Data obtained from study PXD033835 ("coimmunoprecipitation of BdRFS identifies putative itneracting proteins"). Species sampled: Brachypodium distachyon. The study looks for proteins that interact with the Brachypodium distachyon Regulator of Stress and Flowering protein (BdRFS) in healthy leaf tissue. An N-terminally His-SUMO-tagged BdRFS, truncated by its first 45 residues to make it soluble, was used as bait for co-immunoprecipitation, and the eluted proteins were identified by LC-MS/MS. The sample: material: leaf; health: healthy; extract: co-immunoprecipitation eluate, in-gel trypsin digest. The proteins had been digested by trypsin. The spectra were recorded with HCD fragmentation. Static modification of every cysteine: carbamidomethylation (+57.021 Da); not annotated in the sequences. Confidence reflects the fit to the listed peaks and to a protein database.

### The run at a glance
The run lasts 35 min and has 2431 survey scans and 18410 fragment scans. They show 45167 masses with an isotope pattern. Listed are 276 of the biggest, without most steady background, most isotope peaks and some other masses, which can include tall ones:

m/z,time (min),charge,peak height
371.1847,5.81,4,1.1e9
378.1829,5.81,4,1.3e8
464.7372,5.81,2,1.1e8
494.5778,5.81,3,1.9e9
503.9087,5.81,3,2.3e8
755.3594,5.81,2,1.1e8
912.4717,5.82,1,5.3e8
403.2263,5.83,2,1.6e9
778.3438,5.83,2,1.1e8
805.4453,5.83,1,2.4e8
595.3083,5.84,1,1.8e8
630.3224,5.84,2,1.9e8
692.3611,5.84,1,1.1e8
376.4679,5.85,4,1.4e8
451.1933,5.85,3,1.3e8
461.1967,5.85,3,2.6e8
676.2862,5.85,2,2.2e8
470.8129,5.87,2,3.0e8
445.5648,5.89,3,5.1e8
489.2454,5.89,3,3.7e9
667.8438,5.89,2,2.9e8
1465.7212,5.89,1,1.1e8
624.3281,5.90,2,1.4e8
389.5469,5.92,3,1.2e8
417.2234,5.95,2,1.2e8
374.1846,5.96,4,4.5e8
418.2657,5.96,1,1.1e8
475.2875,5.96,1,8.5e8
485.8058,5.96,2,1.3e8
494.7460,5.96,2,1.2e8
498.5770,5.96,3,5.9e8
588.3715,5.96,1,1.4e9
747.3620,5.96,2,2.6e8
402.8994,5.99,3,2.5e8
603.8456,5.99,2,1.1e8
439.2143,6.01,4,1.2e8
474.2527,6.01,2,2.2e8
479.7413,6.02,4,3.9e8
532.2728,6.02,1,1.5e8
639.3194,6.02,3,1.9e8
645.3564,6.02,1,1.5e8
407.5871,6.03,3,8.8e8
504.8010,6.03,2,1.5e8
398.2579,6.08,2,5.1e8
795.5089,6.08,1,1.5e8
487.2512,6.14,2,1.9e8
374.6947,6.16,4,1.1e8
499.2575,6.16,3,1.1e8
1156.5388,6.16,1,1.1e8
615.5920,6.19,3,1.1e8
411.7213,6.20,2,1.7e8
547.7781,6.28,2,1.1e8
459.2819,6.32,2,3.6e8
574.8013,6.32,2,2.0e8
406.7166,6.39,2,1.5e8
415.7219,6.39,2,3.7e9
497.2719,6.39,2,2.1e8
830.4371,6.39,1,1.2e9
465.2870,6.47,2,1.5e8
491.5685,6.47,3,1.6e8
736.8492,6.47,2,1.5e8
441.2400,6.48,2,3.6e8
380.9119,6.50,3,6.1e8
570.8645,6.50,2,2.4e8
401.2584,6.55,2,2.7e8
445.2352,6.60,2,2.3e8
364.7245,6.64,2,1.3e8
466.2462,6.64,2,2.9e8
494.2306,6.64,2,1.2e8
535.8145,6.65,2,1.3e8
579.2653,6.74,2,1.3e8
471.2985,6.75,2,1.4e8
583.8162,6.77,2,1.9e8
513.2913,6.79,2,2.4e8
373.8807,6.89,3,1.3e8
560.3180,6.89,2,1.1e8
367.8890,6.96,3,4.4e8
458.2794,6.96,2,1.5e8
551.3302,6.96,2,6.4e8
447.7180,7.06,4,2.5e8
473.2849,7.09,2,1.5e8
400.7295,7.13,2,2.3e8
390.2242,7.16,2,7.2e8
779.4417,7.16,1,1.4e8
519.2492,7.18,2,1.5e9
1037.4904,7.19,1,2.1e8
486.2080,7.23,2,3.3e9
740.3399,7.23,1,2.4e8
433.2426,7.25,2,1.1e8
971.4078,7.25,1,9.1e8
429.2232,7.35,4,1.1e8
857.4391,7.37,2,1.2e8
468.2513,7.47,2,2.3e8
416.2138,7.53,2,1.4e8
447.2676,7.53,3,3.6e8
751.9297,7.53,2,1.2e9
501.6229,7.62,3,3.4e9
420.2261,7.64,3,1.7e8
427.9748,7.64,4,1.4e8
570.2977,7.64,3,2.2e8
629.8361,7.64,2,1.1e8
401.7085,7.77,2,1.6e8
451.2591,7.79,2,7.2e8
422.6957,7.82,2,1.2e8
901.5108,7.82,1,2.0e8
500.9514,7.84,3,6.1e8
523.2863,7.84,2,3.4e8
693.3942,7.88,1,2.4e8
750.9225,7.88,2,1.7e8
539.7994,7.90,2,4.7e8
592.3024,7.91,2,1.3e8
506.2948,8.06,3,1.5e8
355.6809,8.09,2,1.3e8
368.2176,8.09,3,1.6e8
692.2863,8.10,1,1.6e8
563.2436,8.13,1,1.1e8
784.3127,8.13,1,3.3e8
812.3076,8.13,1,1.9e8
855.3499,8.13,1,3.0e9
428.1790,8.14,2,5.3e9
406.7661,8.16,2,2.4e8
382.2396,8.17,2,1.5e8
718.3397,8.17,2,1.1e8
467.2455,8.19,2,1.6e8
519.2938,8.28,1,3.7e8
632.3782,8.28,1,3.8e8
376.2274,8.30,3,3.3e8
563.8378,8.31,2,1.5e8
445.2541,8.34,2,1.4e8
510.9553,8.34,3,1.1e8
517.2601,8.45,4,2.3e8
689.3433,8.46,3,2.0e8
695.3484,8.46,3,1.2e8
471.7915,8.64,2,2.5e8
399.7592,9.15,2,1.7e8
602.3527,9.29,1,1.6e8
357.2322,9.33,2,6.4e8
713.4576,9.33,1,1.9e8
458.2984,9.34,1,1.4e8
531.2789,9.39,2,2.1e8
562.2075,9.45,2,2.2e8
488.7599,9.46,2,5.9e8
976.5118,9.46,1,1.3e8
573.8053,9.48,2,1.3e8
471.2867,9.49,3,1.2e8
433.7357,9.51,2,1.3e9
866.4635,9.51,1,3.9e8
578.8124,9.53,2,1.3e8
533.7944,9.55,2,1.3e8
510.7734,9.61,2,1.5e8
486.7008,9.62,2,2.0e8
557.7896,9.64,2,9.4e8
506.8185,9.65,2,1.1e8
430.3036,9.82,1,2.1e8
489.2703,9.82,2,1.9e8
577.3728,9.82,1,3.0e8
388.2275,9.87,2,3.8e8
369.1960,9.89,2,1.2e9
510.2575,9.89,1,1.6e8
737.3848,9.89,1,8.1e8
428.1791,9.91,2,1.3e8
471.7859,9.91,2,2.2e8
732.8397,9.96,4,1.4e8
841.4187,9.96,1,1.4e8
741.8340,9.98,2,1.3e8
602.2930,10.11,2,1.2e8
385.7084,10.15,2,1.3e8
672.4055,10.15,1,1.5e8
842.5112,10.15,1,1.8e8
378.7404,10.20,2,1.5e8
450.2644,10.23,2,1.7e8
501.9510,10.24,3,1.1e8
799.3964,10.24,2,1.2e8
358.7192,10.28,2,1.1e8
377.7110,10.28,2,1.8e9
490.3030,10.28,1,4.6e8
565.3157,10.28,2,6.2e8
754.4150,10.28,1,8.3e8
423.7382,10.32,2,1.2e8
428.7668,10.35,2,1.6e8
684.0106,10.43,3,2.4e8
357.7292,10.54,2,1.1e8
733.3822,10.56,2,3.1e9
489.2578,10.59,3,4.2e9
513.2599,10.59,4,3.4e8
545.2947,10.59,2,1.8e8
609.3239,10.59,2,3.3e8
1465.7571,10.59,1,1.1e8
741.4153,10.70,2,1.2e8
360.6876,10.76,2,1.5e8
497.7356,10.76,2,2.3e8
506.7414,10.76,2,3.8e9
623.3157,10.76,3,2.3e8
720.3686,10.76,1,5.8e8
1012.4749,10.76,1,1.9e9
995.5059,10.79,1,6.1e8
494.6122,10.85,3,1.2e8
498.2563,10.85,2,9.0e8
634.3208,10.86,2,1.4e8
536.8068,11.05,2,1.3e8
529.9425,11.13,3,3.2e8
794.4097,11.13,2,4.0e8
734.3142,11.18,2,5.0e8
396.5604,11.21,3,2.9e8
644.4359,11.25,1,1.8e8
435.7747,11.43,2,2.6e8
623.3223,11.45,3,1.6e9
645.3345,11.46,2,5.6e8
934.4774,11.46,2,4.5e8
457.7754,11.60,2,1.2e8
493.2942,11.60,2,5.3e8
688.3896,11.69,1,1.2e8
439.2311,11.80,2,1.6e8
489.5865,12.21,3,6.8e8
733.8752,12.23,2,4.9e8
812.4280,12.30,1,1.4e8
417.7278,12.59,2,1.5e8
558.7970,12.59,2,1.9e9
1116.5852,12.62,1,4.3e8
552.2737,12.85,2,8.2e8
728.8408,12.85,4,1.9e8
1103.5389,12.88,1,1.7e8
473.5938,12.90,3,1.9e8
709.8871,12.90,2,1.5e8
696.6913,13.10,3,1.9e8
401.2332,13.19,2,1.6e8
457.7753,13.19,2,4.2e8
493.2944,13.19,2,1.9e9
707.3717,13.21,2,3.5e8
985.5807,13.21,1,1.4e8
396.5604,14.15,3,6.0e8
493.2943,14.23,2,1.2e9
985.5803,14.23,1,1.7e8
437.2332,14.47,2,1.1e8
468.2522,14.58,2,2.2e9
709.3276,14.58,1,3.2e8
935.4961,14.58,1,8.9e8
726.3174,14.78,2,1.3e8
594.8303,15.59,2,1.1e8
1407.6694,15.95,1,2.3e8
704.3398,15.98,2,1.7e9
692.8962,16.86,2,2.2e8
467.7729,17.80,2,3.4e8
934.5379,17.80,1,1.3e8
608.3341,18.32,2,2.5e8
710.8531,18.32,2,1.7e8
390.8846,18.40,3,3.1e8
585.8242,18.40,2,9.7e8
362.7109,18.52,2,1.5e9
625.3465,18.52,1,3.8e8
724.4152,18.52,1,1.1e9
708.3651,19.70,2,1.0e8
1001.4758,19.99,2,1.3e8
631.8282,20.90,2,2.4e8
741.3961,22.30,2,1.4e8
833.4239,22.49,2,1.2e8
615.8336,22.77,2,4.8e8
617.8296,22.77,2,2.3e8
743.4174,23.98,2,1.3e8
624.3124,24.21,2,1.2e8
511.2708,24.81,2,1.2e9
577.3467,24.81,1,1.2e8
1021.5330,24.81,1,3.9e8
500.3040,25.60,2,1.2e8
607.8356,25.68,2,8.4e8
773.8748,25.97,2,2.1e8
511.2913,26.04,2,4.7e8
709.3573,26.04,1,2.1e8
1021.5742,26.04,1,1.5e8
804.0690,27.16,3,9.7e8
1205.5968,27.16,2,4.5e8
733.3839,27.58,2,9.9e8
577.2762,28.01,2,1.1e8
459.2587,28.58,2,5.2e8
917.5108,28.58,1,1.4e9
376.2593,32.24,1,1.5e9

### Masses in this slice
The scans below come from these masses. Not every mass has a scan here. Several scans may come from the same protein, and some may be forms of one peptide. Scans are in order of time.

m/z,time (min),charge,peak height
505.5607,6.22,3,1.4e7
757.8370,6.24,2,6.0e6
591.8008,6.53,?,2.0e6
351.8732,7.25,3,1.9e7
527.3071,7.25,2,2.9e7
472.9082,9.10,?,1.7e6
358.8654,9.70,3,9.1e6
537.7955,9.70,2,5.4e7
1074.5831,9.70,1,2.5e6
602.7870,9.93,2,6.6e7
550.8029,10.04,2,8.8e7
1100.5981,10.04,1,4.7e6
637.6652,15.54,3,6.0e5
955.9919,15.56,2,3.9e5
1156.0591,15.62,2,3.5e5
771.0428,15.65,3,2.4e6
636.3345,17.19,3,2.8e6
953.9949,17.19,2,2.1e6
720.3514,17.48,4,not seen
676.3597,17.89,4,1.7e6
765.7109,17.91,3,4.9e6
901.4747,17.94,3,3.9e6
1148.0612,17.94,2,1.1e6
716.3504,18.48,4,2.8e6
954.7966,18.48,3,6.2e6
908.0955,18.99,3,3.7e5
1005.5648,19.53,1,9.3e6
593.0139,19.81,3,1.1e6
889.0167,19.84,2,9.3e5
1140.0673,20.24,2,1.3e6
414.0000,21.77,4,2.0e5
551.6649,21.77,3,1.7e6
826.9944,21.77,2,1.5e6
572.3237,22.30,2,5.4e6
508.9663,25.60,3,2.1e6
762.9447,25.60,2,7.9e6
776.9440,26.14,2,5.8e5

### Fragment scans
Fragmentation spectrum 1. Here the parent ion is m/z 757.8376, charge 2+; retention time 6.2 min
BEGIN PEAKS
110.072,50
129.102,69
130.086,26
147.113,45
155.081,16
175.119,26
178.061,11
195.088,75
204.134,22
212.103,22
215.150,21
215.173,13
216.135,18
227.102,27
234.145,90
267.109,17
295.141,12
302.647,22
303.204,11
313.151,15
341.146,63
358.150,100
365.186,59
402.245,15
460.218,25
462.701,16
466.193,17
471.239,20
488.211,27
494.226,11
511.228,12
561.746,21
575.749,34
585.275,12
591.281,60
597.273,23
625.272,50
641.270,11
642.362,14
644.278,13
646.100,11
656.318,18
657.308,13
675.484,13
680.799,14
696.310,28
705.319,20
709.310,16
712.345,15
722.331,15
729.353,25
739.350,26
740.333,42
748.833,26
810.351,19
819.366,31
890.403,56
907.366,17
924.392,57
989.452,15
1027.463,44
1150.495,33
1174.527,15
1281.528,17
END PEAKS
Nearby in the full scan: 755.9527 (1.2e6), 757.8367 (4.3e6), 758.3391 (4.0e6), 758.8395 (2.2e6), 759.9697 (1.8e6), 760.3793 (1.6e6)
Match: PGGEFHANNPEMSK
Reliability: 99%
Protein: glutamate synthase (ferredoxin) (LOC100827937, I1GRK9)
Fragment assignments:
110.072: immonium H
129.102: y1-H2O
130.086: y1-NH3
147.113: y1
155.081: b2
212.103: b3
216.135: y2-H2O
227.102: int(PE)
234.145: y2
313.151: a4
341.146: b4
365.186: y3
460.218: a5
462.701: b9++
488.211: b5
494.226: y4
511.228: b10++
575.749: b11++
591.281: y5
597.273: a6
625.272: b6
641.270: b12++
680.799: y12++
696.310: b7
705.319: y6
709.310: y13++
748.833: parent-H2O++
810.351: b8
819.366: y7
890.403: y8
907.366: b9-NH3
924.392: b9
1027.463: y9
1150.495: b11
1174.527: y10
1281.528: b12

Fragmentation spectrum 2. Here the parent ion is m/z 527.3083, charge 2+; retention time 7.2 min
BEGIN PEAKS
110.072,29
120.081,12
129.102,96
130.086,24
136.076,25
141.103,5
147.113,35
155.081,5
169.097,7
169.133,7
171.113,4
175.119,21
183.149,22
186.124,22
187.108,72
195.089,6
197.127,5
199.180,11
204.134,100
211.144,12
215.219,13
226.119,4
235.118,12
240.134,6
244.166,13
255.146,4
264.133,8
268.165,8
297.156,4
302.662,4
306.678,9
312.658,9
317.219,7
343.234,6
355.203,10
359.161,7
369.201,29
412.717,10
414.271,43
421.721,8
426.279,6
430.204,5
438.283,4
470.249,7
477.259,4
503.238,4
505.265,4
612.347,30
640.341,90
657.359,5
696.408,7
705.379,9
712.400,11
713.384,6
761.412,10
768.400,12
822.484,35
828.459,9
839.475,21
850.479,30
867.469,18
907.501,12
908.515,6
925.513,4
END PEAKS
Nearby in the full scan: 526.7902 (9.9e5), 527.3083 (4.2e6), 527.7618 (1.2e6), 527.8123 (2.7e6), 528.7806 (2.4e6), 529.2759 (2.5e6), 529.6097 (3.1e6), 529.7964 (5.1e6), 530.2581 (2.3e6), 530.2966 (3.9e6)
Match: SDRAPIPIGK
Reliability: 99%
Protein: glutamate synthase (ferredoxin) (LOC100827937, I1GRK9)
Fragment assignments:
129.102: y1-H2O
130.086: y1-NH3
141.103: int(AP-CO)
147.113: y1
169.097: int(AP)
171.113: int(IG)
183.149: int(PI-CO)
186.124: y2-H2O
187.108: y2-NH3
204.134: y2
211.144: int(PI)
264.133: b5++
268.165: int(PIG)
317.219: y3
369.201: b7++
414.271: y4
426.279: y8++
430.204: b4
438.283: int(RAPI)
612.347: a6
640.341: b6
822.484: a8
850.479: b8
907.501: b9

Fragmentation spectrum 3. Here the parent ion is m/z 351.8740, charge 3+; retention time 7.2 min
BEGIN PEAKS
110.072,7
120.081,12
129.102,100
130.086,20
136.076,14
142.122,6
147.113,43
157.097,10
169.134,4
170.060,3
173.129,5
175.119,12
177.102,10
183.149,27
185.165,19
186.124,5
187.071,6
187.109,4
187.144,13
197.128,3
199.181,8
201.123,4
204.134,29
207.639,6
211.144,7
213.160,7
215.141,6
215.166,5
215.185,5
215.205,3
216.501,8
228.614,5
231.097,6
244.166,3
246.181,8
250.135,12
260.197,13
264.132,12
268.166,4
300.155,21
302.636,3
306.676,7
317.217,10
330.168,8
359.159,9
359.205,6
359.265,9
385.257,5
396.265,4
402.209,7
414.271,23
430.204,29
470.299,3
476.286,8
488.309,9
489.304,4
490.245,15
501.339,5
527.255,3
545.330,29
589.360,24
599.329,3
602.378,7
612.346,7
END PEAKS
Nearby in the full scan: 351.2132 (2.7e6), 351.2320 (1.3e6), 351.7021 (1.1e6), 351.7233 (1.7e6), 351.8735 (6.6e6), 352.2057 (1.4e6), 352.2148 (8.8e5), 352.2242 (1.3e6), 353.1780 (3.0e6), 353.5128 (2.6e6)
The same neutral mass as scan 2, at another charge and at about the same time. Shared peaks include that scan's b4, b5++, y1, y2, y3 and y4.
Match: SDRAPIPIGK
Reliability: 99%
Protein: glutamate synthase (ferredoxin) (LOC100827937, I1GRK9)
Fragment assignments:
129.102: y1-H2O
130.086: y1-NH3
147.113: y1
186.124: y2-H2O
187.109: y2-NH3
204.134: y2
207.639: y4++
264.132: b5++
268.166: int(PIG)
317.217: y3
402.209: a4
414.271: y4
430.204: b4
527.255: b5

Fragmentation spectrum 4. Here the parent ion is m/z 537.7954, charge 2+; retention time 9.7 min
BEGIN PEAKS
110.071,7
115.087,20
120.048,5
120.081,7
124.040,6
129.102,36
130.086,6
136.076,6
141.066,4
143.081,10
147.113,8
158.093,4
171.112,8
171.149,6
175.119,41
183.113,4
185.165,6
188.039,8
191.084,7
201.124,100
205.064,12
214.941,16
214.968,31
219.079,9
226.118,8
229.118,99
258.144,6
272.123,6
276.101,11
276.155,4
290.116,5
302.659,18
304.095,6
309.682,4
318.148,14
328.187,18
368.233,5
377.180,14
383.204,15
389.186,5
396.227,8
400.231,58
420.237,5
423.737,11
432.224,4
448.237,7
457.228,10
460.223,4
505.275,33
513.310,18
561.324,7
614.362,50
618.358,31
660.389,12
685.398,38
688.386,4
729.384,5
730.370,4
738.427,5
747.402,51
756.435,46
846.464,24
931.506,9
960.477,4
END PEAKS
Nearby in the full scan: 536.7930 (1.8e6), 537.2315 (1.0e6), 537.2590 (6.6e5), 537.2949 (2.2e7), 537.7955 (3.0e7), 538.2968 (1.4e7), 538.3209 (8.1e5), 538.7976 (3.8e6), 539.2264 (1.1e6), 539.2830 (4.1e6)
Match: DLVELKSDR
Reliability: 99%
Protein: glutamate synthase (ferredoxin) (LOC100827937, I1GRK9)
Fragment assignments:
158.093: y1-NH3
175.119: y1
201.124: a2
229.118: b2
309.682: y5++
328.187: b3
377.180: y3
423.737: y7++
457.228: b4
505.275: y4
618.358: y5
729.384: y6-H2O
730.370: y6-NH3
747.402: y6
846.464: y7

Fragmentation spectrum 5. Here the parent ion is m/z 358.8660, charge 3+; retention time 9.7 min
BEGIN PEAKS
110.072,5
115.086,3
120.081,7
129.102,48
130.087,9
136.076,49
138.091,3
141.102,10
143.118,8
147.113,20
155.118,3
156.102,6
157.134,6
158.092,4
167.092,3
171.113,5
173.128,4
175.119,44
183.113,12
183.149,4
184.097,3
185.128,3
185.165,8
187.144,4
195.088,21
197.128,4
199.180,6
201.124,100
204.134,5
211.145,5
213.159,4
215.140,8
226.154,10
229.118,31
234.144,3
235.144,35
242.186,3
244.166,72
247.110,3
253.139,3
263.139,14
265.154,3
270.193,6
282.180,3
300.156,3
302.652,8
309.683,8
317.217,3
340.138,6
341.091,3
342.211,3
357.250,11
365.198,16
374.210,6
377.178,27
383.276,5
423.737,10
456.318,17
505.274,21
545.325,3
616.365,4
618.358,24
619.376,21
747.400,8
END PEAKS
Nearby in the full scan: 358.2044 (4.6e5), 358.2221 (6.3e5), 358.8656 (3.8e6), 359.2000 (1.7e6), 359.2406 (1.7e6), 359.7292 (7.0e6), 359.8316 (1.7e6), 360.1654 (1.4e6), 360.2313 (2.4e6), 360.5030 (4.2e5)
The same neutral mass as scan 4, at another charge and at about the same time. Recurring here: scan 4's b2, y1, y3, y4, y5, y5++, y6 and y7++.
Match: DLVELKSDR
Reliability: 99%
Protein: glutamate synthase (ferredoxin) (LOC100827937, I1GRK9)
Fragment assignments:
158.092: y1-NH3
175.119: y1
201.124: a2
229.118: b2
253.139: y4++
309.683: y5++
365.198: y6-H2O++
377.178: y3
423.737: y7++
505.274: y4
618.358: y5
747.400: y6

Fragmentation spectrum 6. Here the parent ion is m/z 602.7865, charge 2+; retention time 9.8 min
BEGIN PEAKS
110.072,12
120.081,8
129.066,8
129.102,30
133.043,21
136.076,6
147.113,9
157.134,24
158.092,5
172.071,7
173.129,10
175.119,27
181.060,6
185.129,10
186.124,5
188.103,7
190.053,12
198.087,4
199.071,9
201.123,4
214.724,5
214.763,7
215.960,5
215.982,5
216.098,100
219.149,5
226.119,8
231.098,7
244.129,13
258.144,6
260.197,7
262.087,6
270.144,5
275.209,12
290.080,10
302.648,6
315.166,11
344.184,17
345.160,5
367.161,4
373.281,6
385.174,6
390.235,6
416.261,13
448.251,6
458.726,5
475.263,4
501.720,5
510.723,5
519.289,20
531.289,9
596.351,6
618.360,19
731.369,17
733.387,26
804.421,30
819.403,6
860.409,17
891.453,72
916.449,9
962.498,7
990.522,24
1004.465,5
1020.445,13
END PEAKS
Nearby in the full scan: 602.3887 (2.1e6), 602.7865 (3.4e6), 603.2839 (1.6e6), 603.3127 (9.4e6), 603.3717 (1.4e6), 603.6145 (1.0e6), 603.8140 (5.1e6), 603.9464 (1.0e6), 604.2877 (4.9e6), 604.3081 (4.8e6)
Match: ALCEEADAAVR
Reliability: 99%
Protein: glutamate synthase (ferredoxin) (LOC100827937, I1GRK9)
Fragment assignments:
133.043: immonium C(cam)
157.134: a2
158.092: y1-NH3
175.119: y1
185.129: b2
345.160: b3
416.261: y4
501.720: y9-H2O++
510.723: y9++
531.289: y5
731.369: y7
860.409: y8
1020.445: y9

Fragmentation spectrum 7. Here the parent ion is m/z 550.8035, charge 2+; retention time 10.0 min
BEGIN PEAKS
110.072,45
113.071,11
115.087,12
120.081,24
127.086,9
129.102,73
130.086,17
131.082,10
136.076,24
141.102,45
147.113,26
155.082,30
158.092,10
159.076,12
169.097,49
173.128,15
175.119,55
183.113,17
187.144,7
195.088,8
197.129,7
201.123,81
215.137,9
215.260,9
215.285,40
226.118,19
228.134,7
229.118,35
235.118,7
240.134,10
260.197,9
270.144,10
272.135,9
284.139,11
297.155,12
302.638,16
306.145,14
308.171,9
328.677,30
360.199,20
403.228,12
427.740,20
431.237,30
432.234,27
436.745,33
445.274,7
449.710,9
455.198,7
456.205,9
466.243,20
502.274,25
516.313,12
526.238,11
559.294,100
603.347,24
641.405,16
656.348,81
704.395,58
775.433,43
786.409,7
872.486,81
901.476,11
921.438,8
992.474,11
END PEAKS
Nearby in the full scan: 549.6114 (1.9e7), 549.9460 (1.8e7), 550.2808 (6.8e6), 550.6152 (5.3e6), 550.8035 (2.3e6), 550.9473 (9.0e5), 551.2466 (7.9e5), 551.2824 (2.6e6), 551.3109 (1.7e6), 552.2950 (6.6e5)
Match: VEPATSIVER
Reliability: 99%
Protein: glutamate synthase (ferredoxin) (LOC100827937, I1GRK9)
Fragment assignments:
158.092: y1-NH3
175.119: y1
201.123: a2
229.118: b2
270.144: int(PAT)
403.228: y3
427.740: y8-H2O++
436.745: y8++
516.313: y4
603.347: y5
704.395: y6
775.433: y7
872.486: y8

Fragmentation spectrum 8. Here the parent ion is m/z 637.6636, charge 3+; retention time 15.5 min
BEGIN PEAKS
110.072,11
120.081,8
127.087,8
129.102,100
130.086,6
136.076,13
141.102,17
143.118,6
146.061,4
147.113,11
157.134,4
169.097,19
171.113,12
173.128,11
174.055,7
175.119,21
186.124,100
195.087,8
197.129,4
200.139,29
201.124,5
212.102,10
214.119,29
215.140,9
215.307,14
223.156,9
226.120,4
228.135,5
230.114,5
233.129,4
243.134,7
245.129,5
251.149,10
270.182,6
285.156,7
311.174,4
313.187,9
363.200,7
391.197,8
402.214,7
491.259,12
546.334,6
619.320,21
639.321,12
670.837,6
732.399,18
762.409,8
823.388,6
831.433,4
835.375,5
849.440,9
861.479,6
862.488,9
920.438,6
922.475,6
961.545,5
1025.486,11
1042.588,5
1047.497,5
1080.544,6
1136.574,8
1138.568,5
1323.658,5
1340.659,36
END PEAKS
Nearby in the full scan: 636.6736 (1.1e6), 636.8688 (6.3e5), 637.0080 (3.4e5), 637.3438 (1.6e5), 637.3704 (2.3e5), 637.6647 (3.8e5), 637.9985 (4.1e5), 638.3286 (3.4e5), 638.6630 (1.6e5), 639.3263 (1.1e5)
Match: NVASAKPYGTW(kyn)LQQSTR
Reliability: 90%
Protein: glutamate synthase (ferredoxin) (LOC100827937, I1GRK9)
Fragment assignments:
136.076: immonium Y
175.119: y1
186.124: a2
212.102: int(ASA-H2O)
214.119: b2
230.114: int(ASA)
285.156: b3
363.200: y3
491.259: y4
619.320: y5
670.837: y11++
732.399: y6
831.433: b8
849.440: y15++
922.475: y7
1080.544: y9
1340.659: y11

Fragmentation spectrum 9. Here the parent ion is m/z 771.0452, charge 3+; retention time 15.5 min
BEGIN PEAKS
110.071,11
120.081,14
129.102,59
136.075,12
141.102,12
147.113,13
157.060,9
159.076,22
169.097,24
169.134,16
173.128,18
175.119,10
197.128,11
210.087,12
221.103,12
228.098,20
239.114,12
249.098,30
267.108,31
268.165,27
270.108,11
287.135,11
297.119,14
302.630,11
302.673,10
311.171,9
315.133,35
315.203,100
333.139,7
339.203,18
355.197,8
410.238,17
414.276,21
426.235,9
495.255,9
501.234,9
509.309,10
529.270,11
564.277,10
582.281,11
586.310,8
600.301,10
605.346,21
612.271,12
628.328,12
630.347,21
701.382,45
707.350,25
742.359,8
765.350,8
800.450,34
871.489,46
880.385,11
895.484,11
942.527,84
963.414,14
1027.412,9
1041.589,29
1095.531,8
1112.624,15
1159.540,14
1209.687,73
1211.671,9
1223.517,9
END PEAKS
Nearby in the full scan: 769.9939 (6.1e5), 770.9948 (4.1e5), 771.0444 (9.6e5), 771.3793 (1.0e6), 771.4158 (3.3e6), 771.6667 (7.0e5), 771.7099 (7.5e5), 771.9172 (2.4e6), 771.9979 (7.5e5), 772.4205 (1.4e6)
Match: SIKPVNFQSSPVM(ox)DNETVM(ox)R
Reliability: 90%
Protein: glutamate synthase (ferredoxin) (LOC100827937, I1GRK9)
Fragment assignments:
120.081: immonium F
173.128: a2
175.119: y1
612.271: y10++
707.350: b13-H2O++
765.350: y6
880.385: y7
963.414: y8-CH4SO
1027.412: y8
1159.540: y10-CH4SO
1223.517: y10

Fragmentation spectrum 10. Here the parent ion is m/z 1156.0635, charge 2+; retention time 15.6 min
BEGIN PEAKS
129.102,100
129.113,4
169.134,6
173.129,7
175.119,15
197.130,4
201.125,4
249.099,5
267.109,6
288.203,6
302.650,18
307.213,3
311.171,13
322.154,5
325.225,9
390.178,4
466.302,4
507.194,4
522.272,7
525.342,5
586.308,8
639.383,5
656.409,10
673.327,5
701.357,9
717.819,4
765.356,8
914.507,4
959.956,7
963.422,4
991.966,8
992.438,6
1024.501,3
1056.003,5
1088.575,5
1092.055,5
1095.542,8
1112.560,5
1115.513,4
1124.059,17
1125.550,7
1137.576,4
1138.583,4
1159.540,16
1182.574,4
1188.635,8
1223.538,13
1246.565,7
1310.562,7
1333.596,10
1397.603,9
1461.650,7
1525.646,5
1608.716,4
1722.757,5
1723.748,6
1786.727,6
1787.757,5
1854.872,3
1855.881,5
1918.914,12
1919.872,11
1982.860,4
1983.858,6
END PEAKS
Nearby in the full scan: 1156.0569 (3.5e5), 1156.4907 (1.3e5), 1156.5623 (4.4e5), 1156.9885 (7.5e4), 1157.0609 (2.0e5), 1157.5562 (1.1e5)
The same neutral mass as scan 9, in a different charge state and at about the same time. Recurring here: scan 9's y1, y6 and y10.
Match: SIKPVNFQSSPVM(ox)DNETVM(ox)R
Reliability: 99%
Protein: glutamate synthase (ferredoxin) (LOC100827937, I1GRK9)
Fragment assignments:
129.113: immonium R
173.129: a2
175.119: y1
201.125: b2
311.171: int(PVN)
322.154: y2
325.225: int(KPV)
390.178: int(NFQ)
522.272: y4
525.342: b5
639.383: b6
673.327: int(PVNFQS)
701.357: y6-CH4SO
765.356: y6
914.507: b8
959.956: y17-CH4SO++
963.422: y8-CH4SO
991.966: y17++
1056.003: y18++
1088.575: b10
1112.560: y19++
1124.059: parent-CH4SO++
1159.540: y10-CH4SO
1223.538: y10
1310.562: y11
1397.603: y12
1525.646: y13
1982.860: y17
1983.858: y17 isotope

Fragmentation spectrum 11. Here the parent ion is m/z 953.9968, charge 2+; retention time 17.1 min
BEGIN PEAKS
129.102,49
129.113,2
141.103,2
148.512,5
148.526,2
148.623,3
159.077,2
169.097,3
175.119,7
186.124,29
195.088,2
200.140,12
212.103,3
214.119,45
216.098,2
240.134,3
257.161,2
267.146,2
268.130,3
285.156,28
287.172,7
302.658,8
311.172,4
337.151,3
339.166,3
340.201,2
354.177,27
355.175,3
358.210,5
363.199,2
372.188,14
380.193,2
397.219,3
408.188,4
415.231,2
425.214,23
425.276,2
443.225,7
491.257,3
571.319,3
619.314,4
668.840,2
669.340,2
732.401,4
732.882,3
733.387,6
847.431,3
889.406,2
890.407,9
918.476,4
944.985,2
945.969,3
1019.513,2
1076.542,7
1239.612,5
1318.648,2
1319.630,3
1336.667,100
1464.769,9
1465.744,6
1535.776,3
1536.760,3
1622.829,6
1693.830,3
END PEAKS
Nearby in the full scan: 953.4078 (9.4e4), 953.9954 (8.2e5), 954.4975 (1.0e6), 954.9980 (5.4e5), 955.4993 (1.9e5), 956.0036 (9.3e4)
Against scan 8, this peptide measures about 3.99 Da lighter. The peaks in common include that scan's b2, b3, y1, y3, y4, y5 and y6. Shifted by that mass, divided by the ion's charge: that scan's y7 to 918.476, y9 to 1076.542, y11 to 1336.667, y11++ to 668.840, y15++ to 847.431.
Match: NVASAKPYGTWLQQSTR
Reliability: 99%
Protein: glutamate synthase (ferredoxin) (LOC100827937, I1GRK9)
Fragment assignments:
129.113: immonium R
159.077: int(AS)
175.119: y1
186.124: a2
200.140: int(AK)
214.119: b2
216.098: int(QS)
257.161: a3
267.146: b3-H2O
268.130: b3-NH3
285.156: b3
287.172: int(SAK)
354.177: b4-H2O
358.210: int(ASAK)
363.199: y3
372.188: b4
415.231: a5
425.214: b5-H2O
443.225: b5
491.257: y4
571.319: b6
619.314: y5
668.840: y11++
669.340: y11++ isotope
732.401: y6
732.882: y12++
733.387: y12++ isotope
847.431: y15++
918.476: y7
944.985: parent-H2O++
1076.542: y9
1239.612: y10
1318.648: y11-H2O
1319.630: y11-NH3
1336.667: y11
1464.769: y12
1622.829: y14

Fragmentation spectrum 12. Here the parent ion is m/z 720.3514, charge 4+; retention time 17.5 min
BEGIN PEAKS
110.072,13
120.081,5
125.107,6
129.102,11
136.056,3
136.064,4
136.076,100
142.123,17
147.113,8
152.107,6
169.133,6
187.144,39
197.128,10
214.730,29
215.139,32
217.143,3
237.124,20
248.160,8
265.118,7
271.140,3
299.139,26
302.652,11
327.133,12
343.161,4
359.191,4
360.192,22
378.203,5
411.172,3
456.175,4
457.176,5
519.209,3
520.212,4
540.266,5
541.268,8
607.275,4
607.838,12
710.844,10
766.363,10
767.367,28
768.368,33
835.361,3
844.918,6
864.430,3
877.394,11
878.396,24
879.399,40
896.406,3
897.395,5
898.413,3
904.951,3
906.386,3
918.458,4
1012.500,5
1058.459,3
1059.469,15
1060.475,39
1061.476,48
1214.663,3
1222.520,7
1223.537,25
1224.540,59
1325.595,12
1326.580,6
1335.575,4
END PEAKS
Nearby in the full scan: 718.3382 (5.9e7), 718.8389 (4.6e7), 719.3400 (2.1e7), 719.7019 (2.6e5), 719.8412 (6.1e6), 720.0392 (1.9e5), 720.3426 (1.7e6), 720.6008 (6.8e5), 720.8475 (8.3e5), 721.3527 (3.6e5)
Match: RLENFGFIQSRPGGEFHANNPEM(ox)SK
Reliability: 90%
Protein: glutamate synthase (ferredoxin) (LOC100827937, I1GRK9)
Fragment assignments:
110.072: immonium H
120.081: immonium F
129.102: y1-H2O
147.113: y1
359.191: b6++
607.275: y5
835.361: y7
844.918: b15++
864.430: b7
878.396: y16-H2O++
906.386: y8
918.458: b16++

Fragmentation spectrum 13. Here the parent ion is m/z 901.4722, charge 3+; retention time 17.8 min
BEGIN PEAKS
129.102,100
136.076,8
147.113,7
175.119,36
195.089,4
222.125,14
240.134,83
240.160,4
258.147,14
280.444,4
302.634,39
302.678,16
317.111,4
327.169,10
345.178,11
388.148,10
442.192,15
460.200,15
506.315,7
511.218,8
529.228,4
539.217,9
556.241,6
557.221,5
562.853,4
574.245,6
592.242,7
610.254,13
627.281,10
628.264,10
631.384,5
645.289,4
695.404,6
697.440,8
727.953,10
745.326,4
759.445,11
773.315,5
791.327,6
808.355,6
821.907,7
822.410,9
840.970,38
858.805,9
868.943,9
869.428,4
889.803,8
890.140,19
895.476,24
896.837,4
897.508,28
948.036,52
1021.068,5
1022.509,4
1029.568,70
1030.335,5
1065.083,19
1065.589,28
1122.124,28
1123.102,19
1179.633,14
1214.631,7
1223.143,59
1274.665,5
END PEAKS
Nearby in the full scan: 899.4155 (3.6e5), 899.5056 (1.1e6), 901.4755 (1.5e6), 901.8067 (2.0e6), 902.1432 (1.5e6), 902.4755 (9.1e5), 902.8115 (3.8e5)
Match: EKSDNAYTIYQQHLASRPVNVLR
Reliability: 99%
Protein: glutamate synthase (ferredoxin) (LOC100827937, I1GRK9)
Fragment assignments:
136.076: immonium Y
175.119: y1
240.134: b2-H2O
258.147: b2
317.111: int(SDN)
327.169: b3-H2O
345.178: b3
388.148: int(SDNA)
442.192: b4-H2O
460.200: b4
506.315: y9++
556.241: b5-H2O
557.221: b5-NH3
562.853: y10++
574.245: b5
627.281: b6-H2O
628.264: b6-NH3
631.384: y11++
645.289: b6
695.404: y12++
697.440: y6
759.445: y13++
791.327: b7-NH3
808.355: b7
840.970: y14++
895.476: parent-H2O+++
897.508: y15++
948.036: y16++
1021.068: y17-NH3++
1029.568: y17++
1065.083: y18++
1065.589: y18++ isotope
1122.124: y19++
1179.633: y20++
1214.631: y21-NH3++
1223.143: y21++

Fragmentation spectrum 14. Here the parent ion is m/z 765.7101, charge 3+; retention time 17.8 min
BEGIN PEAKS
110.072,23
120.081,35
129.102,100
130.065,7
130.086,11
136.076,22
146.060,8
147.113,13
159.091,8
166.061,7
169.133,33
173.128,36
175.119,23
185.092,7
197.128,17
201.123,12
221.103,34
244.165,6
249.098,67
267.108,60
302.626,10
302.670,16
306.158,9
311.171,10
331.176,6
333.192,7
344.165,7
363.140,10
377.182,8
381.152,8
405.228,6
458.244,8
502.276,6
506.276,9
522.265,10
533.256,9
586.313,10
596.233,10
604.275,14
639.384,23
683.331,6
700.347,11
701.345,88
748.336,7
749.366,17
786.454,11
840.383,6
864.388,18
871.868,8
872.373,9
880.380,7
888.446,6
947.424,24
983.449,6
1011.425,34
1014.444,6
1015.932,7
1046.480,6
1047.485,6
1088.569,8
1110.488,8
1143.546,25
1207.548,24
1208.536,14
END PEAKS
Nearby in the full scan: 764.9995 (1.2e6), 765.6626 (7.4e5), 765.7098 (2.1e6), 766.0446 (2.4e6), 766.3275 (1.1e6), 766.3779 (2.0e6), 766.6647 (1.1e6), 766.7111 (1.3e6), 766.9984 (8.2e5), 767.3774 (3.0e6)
Relative to scan 10, the neutral mass is about 16.00 Da lighter. Recurring here: that scan's b2, b6, b10 and y1. Moved by the same mass: scan 10's y2 to 306.158, y4 to 506.276, y6 to 749.366, y10 to 1207.548.
Match: SIKPVNFQSSPVM(ox)DNETVMR
Reliability: 99%
Protein: glutamate synthase (ferredoxin) (LOC100827937, I1GRK9)
Fragment assignments:
120.081: immonium F
173.128: a2
175.119: y1
201.123: b2
306.158: y2
311.171: int(PVN)
344.165: int(PVM(ox))
405.228: y3
506.276: y4
604.275: y10++
639.384: b6
749.366: y6
786.454: b7
864.388: y7
947.424: y8-CH4SO
1011.425: y8
1088.569: b10
1110.488: y9
1143.546: y10-CH4SO
1207.548: y10

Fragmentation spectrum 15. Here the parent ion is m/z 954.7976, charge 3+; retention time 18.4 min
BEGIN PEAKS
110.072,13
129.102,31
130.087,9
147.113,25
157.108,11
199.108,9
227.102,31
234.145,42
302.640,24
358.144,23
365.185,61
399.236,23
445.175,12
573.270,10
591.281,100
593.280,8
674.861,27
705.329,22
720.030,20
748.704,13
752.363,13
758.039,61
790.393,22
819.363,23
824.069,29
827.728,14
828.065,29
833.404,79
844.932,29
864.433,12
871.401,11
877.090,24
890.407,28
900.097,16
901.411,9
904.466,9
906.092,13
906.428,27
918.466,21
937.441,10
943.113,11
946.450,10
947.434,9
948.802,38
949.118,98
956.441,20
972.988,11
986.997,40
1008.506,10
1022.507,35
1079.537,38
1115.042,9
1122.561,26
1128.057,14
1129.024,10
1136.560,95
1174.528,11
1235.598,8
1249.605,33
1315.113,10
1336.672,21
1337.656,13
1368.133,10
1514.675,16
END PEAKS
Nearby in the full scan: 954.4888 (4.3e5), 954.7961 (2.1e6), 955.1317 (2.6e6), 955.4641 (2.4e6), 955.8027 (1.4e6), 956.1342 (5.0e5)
Compared with scan 12, the neutral mass is about 16.01 Da lighter. The peaks in common include scan 12's b7, b15++, b16++ and y1. Shifted by that mass: scan 12's y5 to 591.281, y7 to 819.363.
Match: RLENFGFIQSRPGGEFHANNPEMSK
Reliability: 99%
Protein: glutamate synthase (ferredoxin) (LOC100827937, I1GRK9)
Fragment assignments:
110.072: immonium H
129.102: y1-H2O
130.087: y1-NH3
147.113: y1
199.108: int(PE-CO)
227.102: int(PE)
234.145: y2
358.144: int(PEM)
365.185: y3
399.236: b3
445.175: int(PEMS)
573.270: y5-H2O
591.281: y5
674.861: b11++
705.329: y6
819.363: y7
844.932: b15++
864.433: b7
890.407: y8
918.466: b16++
948.802: parent-H2O+++
949.118: parent-NH3+++
986.997: b17++
1022.507: b18++
1079.537: b19++
1128.057: b20-NH3++
1136.560: b20++
1174.528: y10
1249.605: b22++
1315.113: b23++
1514.675: y14

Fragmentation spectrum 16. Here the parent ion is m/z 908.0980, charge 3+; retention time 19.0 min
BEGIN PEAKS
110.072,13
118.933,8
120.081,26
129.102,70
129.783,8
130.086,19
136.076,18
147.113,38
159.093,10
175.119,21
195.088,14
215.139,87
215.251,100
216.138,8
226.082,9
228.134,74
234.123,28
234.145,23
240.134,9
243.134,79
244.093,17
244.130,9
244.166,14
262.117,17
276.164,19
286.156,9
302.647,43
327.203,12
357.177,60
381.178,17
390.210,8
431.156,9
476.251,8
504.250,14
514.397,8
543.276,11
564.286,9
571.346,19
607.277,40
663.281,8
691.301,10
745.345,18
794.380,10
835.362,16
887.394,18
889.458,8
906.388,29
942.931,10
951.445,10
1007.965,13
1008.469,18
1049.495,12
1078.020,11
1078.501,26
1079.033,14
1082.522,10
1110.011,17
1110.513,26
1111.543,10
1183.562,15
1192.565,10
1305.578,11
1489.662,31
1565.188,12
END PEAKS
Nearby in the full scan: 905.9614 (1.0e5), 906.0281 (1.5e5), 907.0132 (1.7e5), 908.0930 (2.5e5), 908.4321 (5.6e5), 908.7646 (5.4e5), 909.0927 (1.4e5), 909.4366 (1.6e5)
Relative to scan 12, the neutral mass is about 156.10 Da lighter. Recurring here: scan 12's y1, y5, y7 and y8.
Match: LENFGFIQSRPGGEFHANNPEM(ox)SK
Reliability: 99%
Protein: glutamate synthase (ferredoxin) (LOC100827937, I1GRK9)
Fragment assignments:
110.072: immonium H
120.081: immonium F
129.102: y1-H2O
130.086: y1-NH3
147.113: y1
215.139: a2
216.138: y2-H2O
226.082: int(EN-H2O)
234.123: int(NF-CO)
234.145: y2
243.134: b2
244.093: int(EN)
262.117: int(NF)
357.177: b3
381.178: y3
476.251: a4
504.250: b4
543.276: y5-CH4SO
607.277: y5
691.301: b6-NH3
835.362: y7
887.394: y16++
906.388: y8
942.931: y17-NH3++
951.445: y17++
1007.965: y18++
1008.469: y18++ isotope
1049.495: b19-H2O++
1078.020: y20-CH4SO++
1110.011: y20++
1110.513: y20++ isotope
1183.562: y21++

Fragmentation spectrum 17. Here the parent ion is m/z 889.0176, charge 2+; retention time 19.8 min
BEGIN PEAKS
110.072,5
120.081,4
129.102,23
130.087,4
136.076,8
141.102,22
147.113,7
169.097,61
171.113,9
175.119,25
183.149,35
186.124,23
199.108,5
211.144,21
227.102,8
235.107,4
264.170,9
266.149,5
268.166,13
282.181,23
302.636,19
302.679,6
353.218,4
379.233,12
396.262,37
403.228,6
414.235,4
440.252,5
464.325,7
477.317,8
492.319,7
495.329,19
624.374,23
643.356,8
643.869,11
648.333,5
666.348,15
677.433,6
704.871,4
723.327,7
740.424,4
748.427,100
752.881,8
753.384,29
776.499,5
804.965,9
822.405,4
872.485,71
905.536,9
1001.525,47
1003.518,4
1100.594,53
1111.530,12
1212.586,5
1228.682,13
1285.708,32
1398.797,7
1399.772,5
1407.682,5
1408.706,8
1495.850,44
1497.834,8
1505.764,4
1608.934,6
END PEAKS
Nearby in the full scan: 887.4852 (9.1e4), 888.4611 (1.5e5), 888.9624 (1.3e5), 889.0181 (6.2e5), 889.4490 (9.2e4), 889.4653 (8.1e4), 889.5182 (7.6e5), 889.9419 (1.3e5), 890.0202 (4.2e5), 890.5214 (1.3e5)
Against scan 7, this peptide measures about 676.43 Da heavier. Recurring here: that scan's y1, y3 and y8. Shifted by that mass: scan 7's b2 to 905.536 (b9 here).
Match: APIPIGKVEPATSIVER
Reliability: 99%
Protein: glutamate synthase (ferredoxin) (LOC100827937, I1GRK9)
Fragment assignments:
141.102: a2
169.097: b2
171.113: int(IG)
175.119: y1
183.149: int(PI-CO)
186.124: int(GK)
199.108: int(EP-CO)
211.144: int(PI)
227.102: int(EP)
264.170: b3-H2O
268.166: int(PIG)
282.181: b3
379.233: b4
396.262: int(PIGK)
403.228: y3
414.235: int(GKVE)
464.325: a5
492.319: b5
495.329: int(PIGKV)
624.374: int(PIGKVE)
643.356: y12++
677.433: b7
748.427: y14++
776.499: b8
804.965: y15++
872.485: y8
905.536: b9
1001.525: y9
1100.594: y10
1228.682: y11
1285.708: y12
1398.797: y13
1495.850: y14
1608.934: y15

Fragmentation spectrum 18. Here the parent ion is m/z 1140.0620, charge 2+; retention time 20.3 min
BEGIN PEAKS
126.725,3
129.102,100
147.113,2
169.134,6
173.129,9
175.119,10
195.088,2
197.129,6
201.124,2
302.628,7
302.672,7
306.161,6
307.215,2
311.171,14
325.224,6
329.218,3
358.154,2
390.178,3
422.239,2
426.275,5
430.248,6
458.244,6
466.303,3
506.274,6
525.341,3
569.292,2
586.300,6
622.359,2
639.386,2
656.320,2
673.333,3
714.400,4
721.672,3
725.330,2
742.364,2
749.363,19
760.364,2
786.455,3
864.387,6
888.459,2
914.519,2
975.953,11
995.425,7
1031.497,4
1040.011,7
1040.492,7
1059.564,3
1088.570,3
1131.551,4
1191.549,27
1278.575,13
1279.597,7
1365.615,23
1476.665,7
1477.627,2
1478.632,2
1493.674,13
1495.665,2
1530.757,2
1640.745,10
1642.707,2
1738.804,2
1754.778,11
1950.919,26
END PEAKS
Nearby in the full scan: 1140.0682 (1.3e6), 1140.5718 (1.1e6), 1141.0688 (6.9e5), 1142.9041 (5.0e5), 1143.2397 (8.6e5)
Against scan 14, the neutral mass is about 16.00 Da lighter. The peaks in common include scan 14's b6, b7, b10, y1, y2, y4, y6 and y7. Shifted by that mass: scan 14's y8 to 995.425, y10 to 1191.549.
Match: SIKPVNFQSSPVMDNETVMR
Reliability: 99%
Protein: glutamate synthase (ferredoxin) (LOC100827937, I1GRK9)
Fragment assignments:
169.134: int(PV-CO)
173.129: a2
175.119: y1
197.129: int(PV)
201.124: b2
306.161: y2
311.171: int(PVN)
325.224: int(KPV)
329.218: b3
390.178: int(NFQ)
426.275: b4
458.244: int(PVNF)
506.274: y4
525.341: b5
586.300: int(PVNFQ)
622.359: b6-NH3
639.386: b6
673.333: int(PVNFQS)
749.363: y6
786.455: b7
864.387: y7
914.519: b8
975.953: y17++
995.425: y8
1031.497: y18-NH3++
1040.011: y18++
1088.570: b10
1131.551: parent-NH3++
1191.549: y10
1278.575: y11
1365.615: y12
1476.665: y13-NH3
1493.674: y13
1530.757: b14
1640.745: y14
1754.778: y15
1950.919: y17

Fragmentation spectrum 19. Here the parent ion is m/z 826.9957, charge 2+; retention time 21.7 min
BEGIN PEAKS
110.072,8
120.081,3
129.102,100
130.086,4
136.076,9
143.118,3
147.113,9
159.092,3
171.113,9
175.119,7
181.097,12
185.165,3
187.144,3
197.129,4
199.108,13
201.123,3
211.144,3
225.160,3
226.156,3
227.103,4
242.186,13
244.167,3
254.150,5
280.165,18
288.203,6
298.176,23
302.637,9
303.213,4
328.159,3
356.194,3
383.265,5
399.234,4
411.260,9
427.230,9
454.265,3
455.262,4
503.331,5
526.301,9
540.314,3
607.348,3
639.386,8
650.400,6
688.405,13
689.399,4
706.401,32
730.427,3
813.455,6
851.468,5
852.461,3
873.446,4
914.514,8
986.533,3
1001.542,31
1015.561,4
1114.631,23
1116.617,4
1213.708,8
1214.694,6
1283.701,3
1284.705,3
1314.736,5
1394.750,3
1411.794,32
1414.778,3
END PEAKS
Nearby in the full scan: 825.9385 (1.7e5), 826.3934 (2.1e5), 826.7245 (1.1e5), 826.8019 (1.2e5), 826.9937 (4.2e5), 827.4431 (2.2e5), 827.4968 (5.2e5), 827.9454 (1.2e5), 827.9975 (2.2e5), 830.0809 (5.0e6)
Match: LKPTVLSTYFSIRK
Reliability: 99%
Protein: glutamate synthase (ferredoxin) (LOC100827937, I1GRK9)
Fragment assignments:
120.081: immonium F
129.102: y1-H2O
130.086: y1-NH3
136.076: immonium Y
147.113: y1
225.160: b2-NH3
242.186: b2
280.165: int(PTV-H2O)
298.176: int(PTV)
303.213: y2
411.260: int(PTVL)
503.331: y4
607.348: y10++
650.400: y5
706.401: y12++
813.455: y6
914.514: y7
1001.542: y8
1114.631: y9
1213.708: y10
1314.736: y11
1394.750: y12-NH3
1411.794: y12

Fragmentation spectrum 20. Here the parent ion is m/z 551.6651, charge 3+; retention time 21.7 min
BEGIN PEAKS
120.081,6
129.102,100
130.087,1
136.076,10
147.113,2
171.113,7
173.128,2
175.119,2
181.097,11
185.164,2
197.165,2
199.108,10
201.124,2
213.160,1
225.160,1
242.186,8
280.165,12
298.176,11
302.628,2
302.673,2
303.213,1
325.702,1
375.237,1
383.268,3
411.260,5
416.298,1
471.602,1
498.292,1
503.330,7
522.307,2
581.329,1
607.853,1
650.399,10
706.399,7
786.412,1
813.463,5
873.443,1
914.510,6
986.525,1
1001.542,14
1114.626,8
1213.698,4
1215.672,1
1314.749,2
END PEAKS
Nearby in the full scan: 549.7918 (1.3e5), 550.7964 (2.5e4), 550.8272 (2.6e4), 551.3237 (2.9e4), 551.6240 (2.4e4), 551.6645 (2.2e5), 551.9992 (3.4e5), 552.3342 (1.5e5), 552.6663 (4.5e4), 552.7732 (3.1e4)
The same neutral mass as scan 19, at another charge and at about the same time. Recurring here: scan 19's y5, y6, y7, y8, y9, y10, y11 and y12++.
Match: LKPTVLSTYFSIRK
Reliability: 99%
Protein: glutamate synthase (ferredoxin) (LOC100827937, I1GRK9)
Fragment assignments:
120.081: immonium F
129.102: y1-H2O
130.087: y1-NH3
136.076: immonium Y
147.113: y1
225.160: b2-NH3
242.186: b2
280.165: int(PTV-H2O)
298.176: int(PTV)
303.213: y2
325.702: y5++
411.260: int(PTVL)
416.298: y3
498.292: int(PTVLS)
503.330: y4
650.399: y5
706.399: y12++
813.463: y6
914.510: y7
1001.542: y8
1114.626: y9
1213.698: y10
1314.749: y11

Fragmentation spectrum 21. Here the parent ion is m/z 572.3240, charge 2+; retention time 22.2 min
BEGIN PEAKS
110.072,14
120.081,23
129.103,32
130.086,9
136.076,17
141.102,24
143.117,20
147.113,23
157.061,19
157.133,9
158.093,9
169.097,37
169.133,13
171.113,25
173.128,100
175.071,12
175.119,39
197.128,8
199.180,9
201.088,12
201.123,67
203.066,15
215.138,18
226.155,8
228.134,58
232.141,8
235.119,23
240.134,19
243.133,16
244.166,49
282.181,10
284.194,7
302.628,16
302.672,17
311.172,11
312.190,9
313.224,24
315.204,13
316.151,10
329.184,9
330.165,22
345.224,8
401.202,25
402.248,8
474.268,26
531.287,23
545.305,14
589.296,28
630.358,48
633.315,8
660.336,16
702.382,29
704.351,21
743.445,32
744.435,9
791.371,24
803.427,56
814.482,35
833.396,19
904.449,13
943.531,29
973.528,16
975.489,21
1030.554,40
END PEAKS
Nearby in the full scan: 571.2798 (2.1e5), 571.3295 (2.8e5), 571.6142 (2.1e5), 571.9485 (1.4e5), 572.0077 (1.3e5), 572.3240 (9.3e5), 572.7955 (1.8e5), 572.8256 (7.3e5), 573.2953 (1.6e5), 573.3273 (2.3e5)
Match: IGGLTLDELGR
Reliability: 99%
Protein: glutamate synthase (ferredoxin) (LOC100827937, I1GRK9)
Fragment assignments:
143.117: a2
158.093: y1-NH3
171.113: b2
175.119: y1
228.134: b3
232.141: y2
329.184: int(GGLT)
330.165: int(TLD)
345.224: y3
474.268: y4
589.296: y5
702.382: y6
803.427: y7
973.528: y9
1030.554: y10

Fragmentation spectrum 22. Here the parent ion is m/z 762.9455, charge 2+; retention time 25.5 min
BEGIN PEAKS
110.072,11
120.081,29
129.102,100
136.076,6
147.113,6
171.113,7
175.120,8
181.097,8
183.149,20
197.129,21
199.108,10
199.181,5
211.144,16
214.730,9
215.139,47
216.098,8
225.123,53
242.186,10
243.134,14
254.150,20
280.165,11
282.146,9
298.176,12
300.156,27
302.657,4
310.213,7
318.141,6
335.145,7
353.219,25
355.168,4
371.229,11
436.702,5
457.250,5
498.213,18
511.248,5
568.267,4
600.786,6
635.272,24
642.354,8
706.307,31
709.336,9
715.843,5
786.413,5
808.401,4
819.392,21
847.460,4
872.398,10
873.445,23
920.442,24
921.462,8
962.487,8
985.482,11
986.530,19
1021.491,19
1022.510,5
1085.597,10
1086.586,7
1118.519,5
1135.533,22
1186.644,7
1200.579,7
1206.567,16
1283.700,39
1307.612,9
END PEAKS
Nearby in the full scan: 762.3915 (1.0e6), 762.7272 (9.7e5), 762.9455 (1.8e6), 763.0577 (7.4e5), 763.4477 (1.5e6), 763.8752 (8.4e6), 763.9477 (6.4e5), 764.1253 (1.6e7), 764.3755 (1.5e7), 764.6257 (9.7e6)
Relative to scan 20, the neutral mass is about 128.10 Da lighter. The peaks in common include scan 20's b2. Shifted by that mass: scan 20's y2 to 175.120 (y1 here), y7 to 786.413 (y6 here), y8 to 873.445 (y7 here), y9 to 986.530 (y8 here), y10 to 1085.597 (y9 here).
Match: LKPTVLSTYFSIR
Reliability: 99%
Protein: glutamate synthase (ferredoxin) (LOC100827937, I1GRK9)
Fragment assignments:
120.081: immonium F
136.076: immonium Y
175.120: y1
242.186: b2
642.354: y11++
786.413: y6
873.445: y7
986.530: y8
1085.597: y9
1186.644: y10
1283.700: y11
Looks chimeric with: ELGVPIVM(ox)HDYLTGGFTANTTLAHYCR/4 at m/z 763.87, with b2 243.134, b3 300.156, y3 498.213, y4 635.272, y5 706.307, y6 819.392, y7 920.442, y8 1021.491, y9 1135.533, y10 1206.567, y11 1307.612

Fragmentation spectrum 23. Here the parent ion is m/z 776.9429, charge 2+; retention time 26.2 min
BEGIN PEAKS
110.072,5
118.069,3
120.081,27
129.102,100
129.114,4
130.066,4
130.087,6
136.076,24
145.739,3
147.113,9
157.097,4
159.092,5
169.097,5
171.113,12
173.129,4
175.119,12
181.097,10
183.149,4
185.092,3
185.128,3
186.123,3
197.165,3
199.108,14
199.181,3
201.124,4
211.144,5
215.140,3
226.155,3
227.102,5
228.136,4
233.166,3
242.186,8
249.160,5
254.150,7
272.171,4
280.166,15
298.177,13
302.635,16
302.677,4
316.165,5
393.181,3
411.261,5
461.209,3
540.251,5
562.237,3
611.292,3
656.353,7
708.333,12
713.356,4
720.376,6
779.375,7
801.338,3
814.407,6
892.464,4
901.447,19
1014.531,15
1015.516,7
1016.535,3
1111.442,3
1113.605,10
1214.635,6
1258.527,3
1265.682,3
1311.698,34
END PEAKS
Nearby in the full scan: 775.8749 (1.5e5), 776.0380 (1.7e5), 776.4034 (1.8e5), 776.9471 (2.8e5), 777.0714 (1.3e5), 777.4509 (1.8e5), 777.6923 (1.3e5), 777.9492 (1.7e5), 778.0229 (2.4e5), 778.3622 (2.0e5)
Relative to scan 22, this peptide measures about 27.99 Da heavier. Recurring here: scan 22's b2 and y1. Shifted by that mass: scan 22's y6 to 814.407, y7 to 901.447, y8 to 1014.531, y9 to 1113.605, y10 to 1214.635.
Match: LKPTVLSTYFS(fo)IR
Reliability: 80%
Protein: glutamate synthase (ferredoxin) (LOC100827937, I1GRK9), if the peptide is right
Fragment assignments:
120.081: immonium F
129.114: immonium R
136.076: immonium Y
175.119: y1
242.186: b2
280.166: int(PTV-H2O)
298.177: int(PTV)
411.261: int(PTVL)
656.353: y11++
713.356: y5
814.407: y6
901.447: y7
1014.531: y8
1113.605: y9
1214.635: y10
1265.682: b11
1311.698: y11

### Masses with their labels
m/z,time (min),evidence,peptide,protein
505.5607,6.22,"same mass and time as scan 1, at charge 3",PGGEFHANNPEMSK,glutamate synthase (ferredoxin) (I1GRK9)
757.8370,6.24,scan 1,PGGEFHANNPEMSK,glutamate synthase (ferredoxin) (I1GRK9)
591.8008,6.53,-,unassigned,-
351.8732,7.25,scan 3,SDRAPIPIGK,glutamate synthase (ferredoxin) (I1GRK9)
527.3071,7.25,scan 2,SDRAPIPIGK,glutamate synthase (ferredoxin) (I1GRK9)
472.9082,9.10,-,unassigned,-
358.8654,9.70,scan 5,DLVELKSDR,glutamate synthase (ferredoxin) (I1GRK9)
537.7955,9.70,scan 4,DLVELKSDR,glutamate synthase (ferredoxin) (I1GRK9)
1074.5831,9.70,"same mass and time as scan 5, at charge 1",DLVELKSDR,glutamate synthase (ferredoxin) (I1GRK9)
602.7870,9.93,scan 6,ALCEEADAAVR,glutamate synthase (ferredoxin) (I1GRK9)
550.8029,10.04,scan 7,VEPATSIVER,glutamate synthase (ferredoxin) (I1GRK9)
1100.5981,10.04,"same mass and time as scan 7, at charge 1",VEPATSIVER,glutamate synthase (ferredoxin) (I1GRK9)
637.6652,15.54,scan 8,NVASAKPYGTW(kyn)LQQSTR,glutamate synthase (ferredoxin) (I1GRK9)
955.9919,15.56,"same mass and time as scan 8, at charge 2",NVASAKPYGTW(kyn)LQQSTR,glutamate synthase (ferredoxin) (I1GRK9)
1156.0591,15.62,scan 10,SIKPVNFQSSPVM(ox)DNETVM(ox)R,glutamate synthase (ferredoxin) (I1GRK9)
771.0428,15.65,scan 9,SIKPVNFQSSPVM(ox)DNETVM(ox)R,glutamate synthase (ferredoxin) (I1GRK9)
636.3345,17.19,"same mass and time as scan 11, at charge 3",NVASAKPYGTWLQQSTR,glutamate synthase (ferredoxin) (I1GRK9)
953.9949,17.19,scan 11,NVASAKPYGTWLQQSTR,glutamate synthase (ferredoxin) (I1GRK9)
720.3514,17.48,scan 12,RLENFGFIQSRPGGEFHANNPEM(ox)SK,glutamate synthase (ferredoxin) (I1GRK9)
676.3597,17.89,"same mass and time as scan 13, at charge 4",EKSDNAYTIYQQHLASRPVNVLR,glutamate synthase (ferredoxin) (I1GRK9)
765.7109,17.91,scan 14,SIKPVNFQSSPVM(ox)DNETVMR,glutamate synthase (ferredoxin) (I1GRK9)
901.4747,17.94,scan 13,EKSDNAYTIYQQHLASRPVNVLR,glutamate synthase (ferredoxin) (I1GRK9)
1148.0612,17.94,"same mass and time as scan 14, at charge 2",SIKPVNFQSSPVM(ox)DNETVMR,glutamate synthase (ferredoxin) (I1GRK9)
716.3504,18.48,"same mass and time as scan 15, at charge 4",RLENFGFIQSRPGGEFHANNPEMSK,glutamate synthase (ferredoxin) (I1GRK9)
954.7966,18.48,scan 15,RLENFGFIQSRPGGEFHANNPEMSK,glutamate synthase (ferredoxin) (I1GRK9)
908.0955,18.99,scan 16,LENFGFIQSRPGGEFHANNPEM(ox)SK,glutamate synthase (ferredoxin) (I1GRK9)
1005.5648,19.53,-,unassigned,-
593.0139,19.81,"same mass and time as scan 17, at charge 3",APIPIGKVEPATSIVER,glutamate synthase (ferredoxin) (I1GRK9)
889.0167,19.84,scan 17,APIPIGKVEPATSIVER,glutamate synthase (ferredoxin) (I1GRK9)
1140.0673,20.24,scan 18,SIKPVNFQSSPVMDNETVMR,glutamate synthase (ferredoxin) (I1GRK9)
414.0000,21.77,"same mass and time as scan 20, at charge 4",LKPTVLSTYFSIRK,glutamate synthase (ferredoxin) (I1GRK9)
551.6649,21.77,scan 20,LKPTVLSTYFSIRK,glutamate synthase (ferredoxin) (I1GRK9)
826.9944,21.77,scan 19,LKPTVLSTYFSIRK,glutamate synthase (ferredoxin) (I1GRK9)
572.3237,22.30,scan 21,IGGLTLDELGR,glutamate synthase (ferredoxin) (I1GRK9)
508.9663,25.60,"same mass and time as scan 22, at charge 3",LKPTVLSTYFSIR,glutamate synthase (ferredoxin) (I1GRK9)
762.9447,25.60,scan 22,LKPTVLSTYFSIR,glutamate synthase (ferredoxin) (I1GRK9)
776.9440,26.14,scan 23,LKPTVLSTYFS(fo)IR (uncertain),"glutamate synthase (ferredoxin) (I1GRK9), if the peptide is right"

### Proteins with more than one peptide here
- Scans 1, 2, 3, 4, 5, 6, 7, 8, 9, 10, 11, 12, 13, 14, 15, 16, 17, 18, 19, 20, 21 and 22: 14 peptides of glutamate synthase (ferredoxin) (LOC100827937, I1GRK9). These scans cover residues 502-538, 653-666, 678-688, 847-857, 874-898 and 906-954 of its 1608 residues. Scan 23 may belong here too.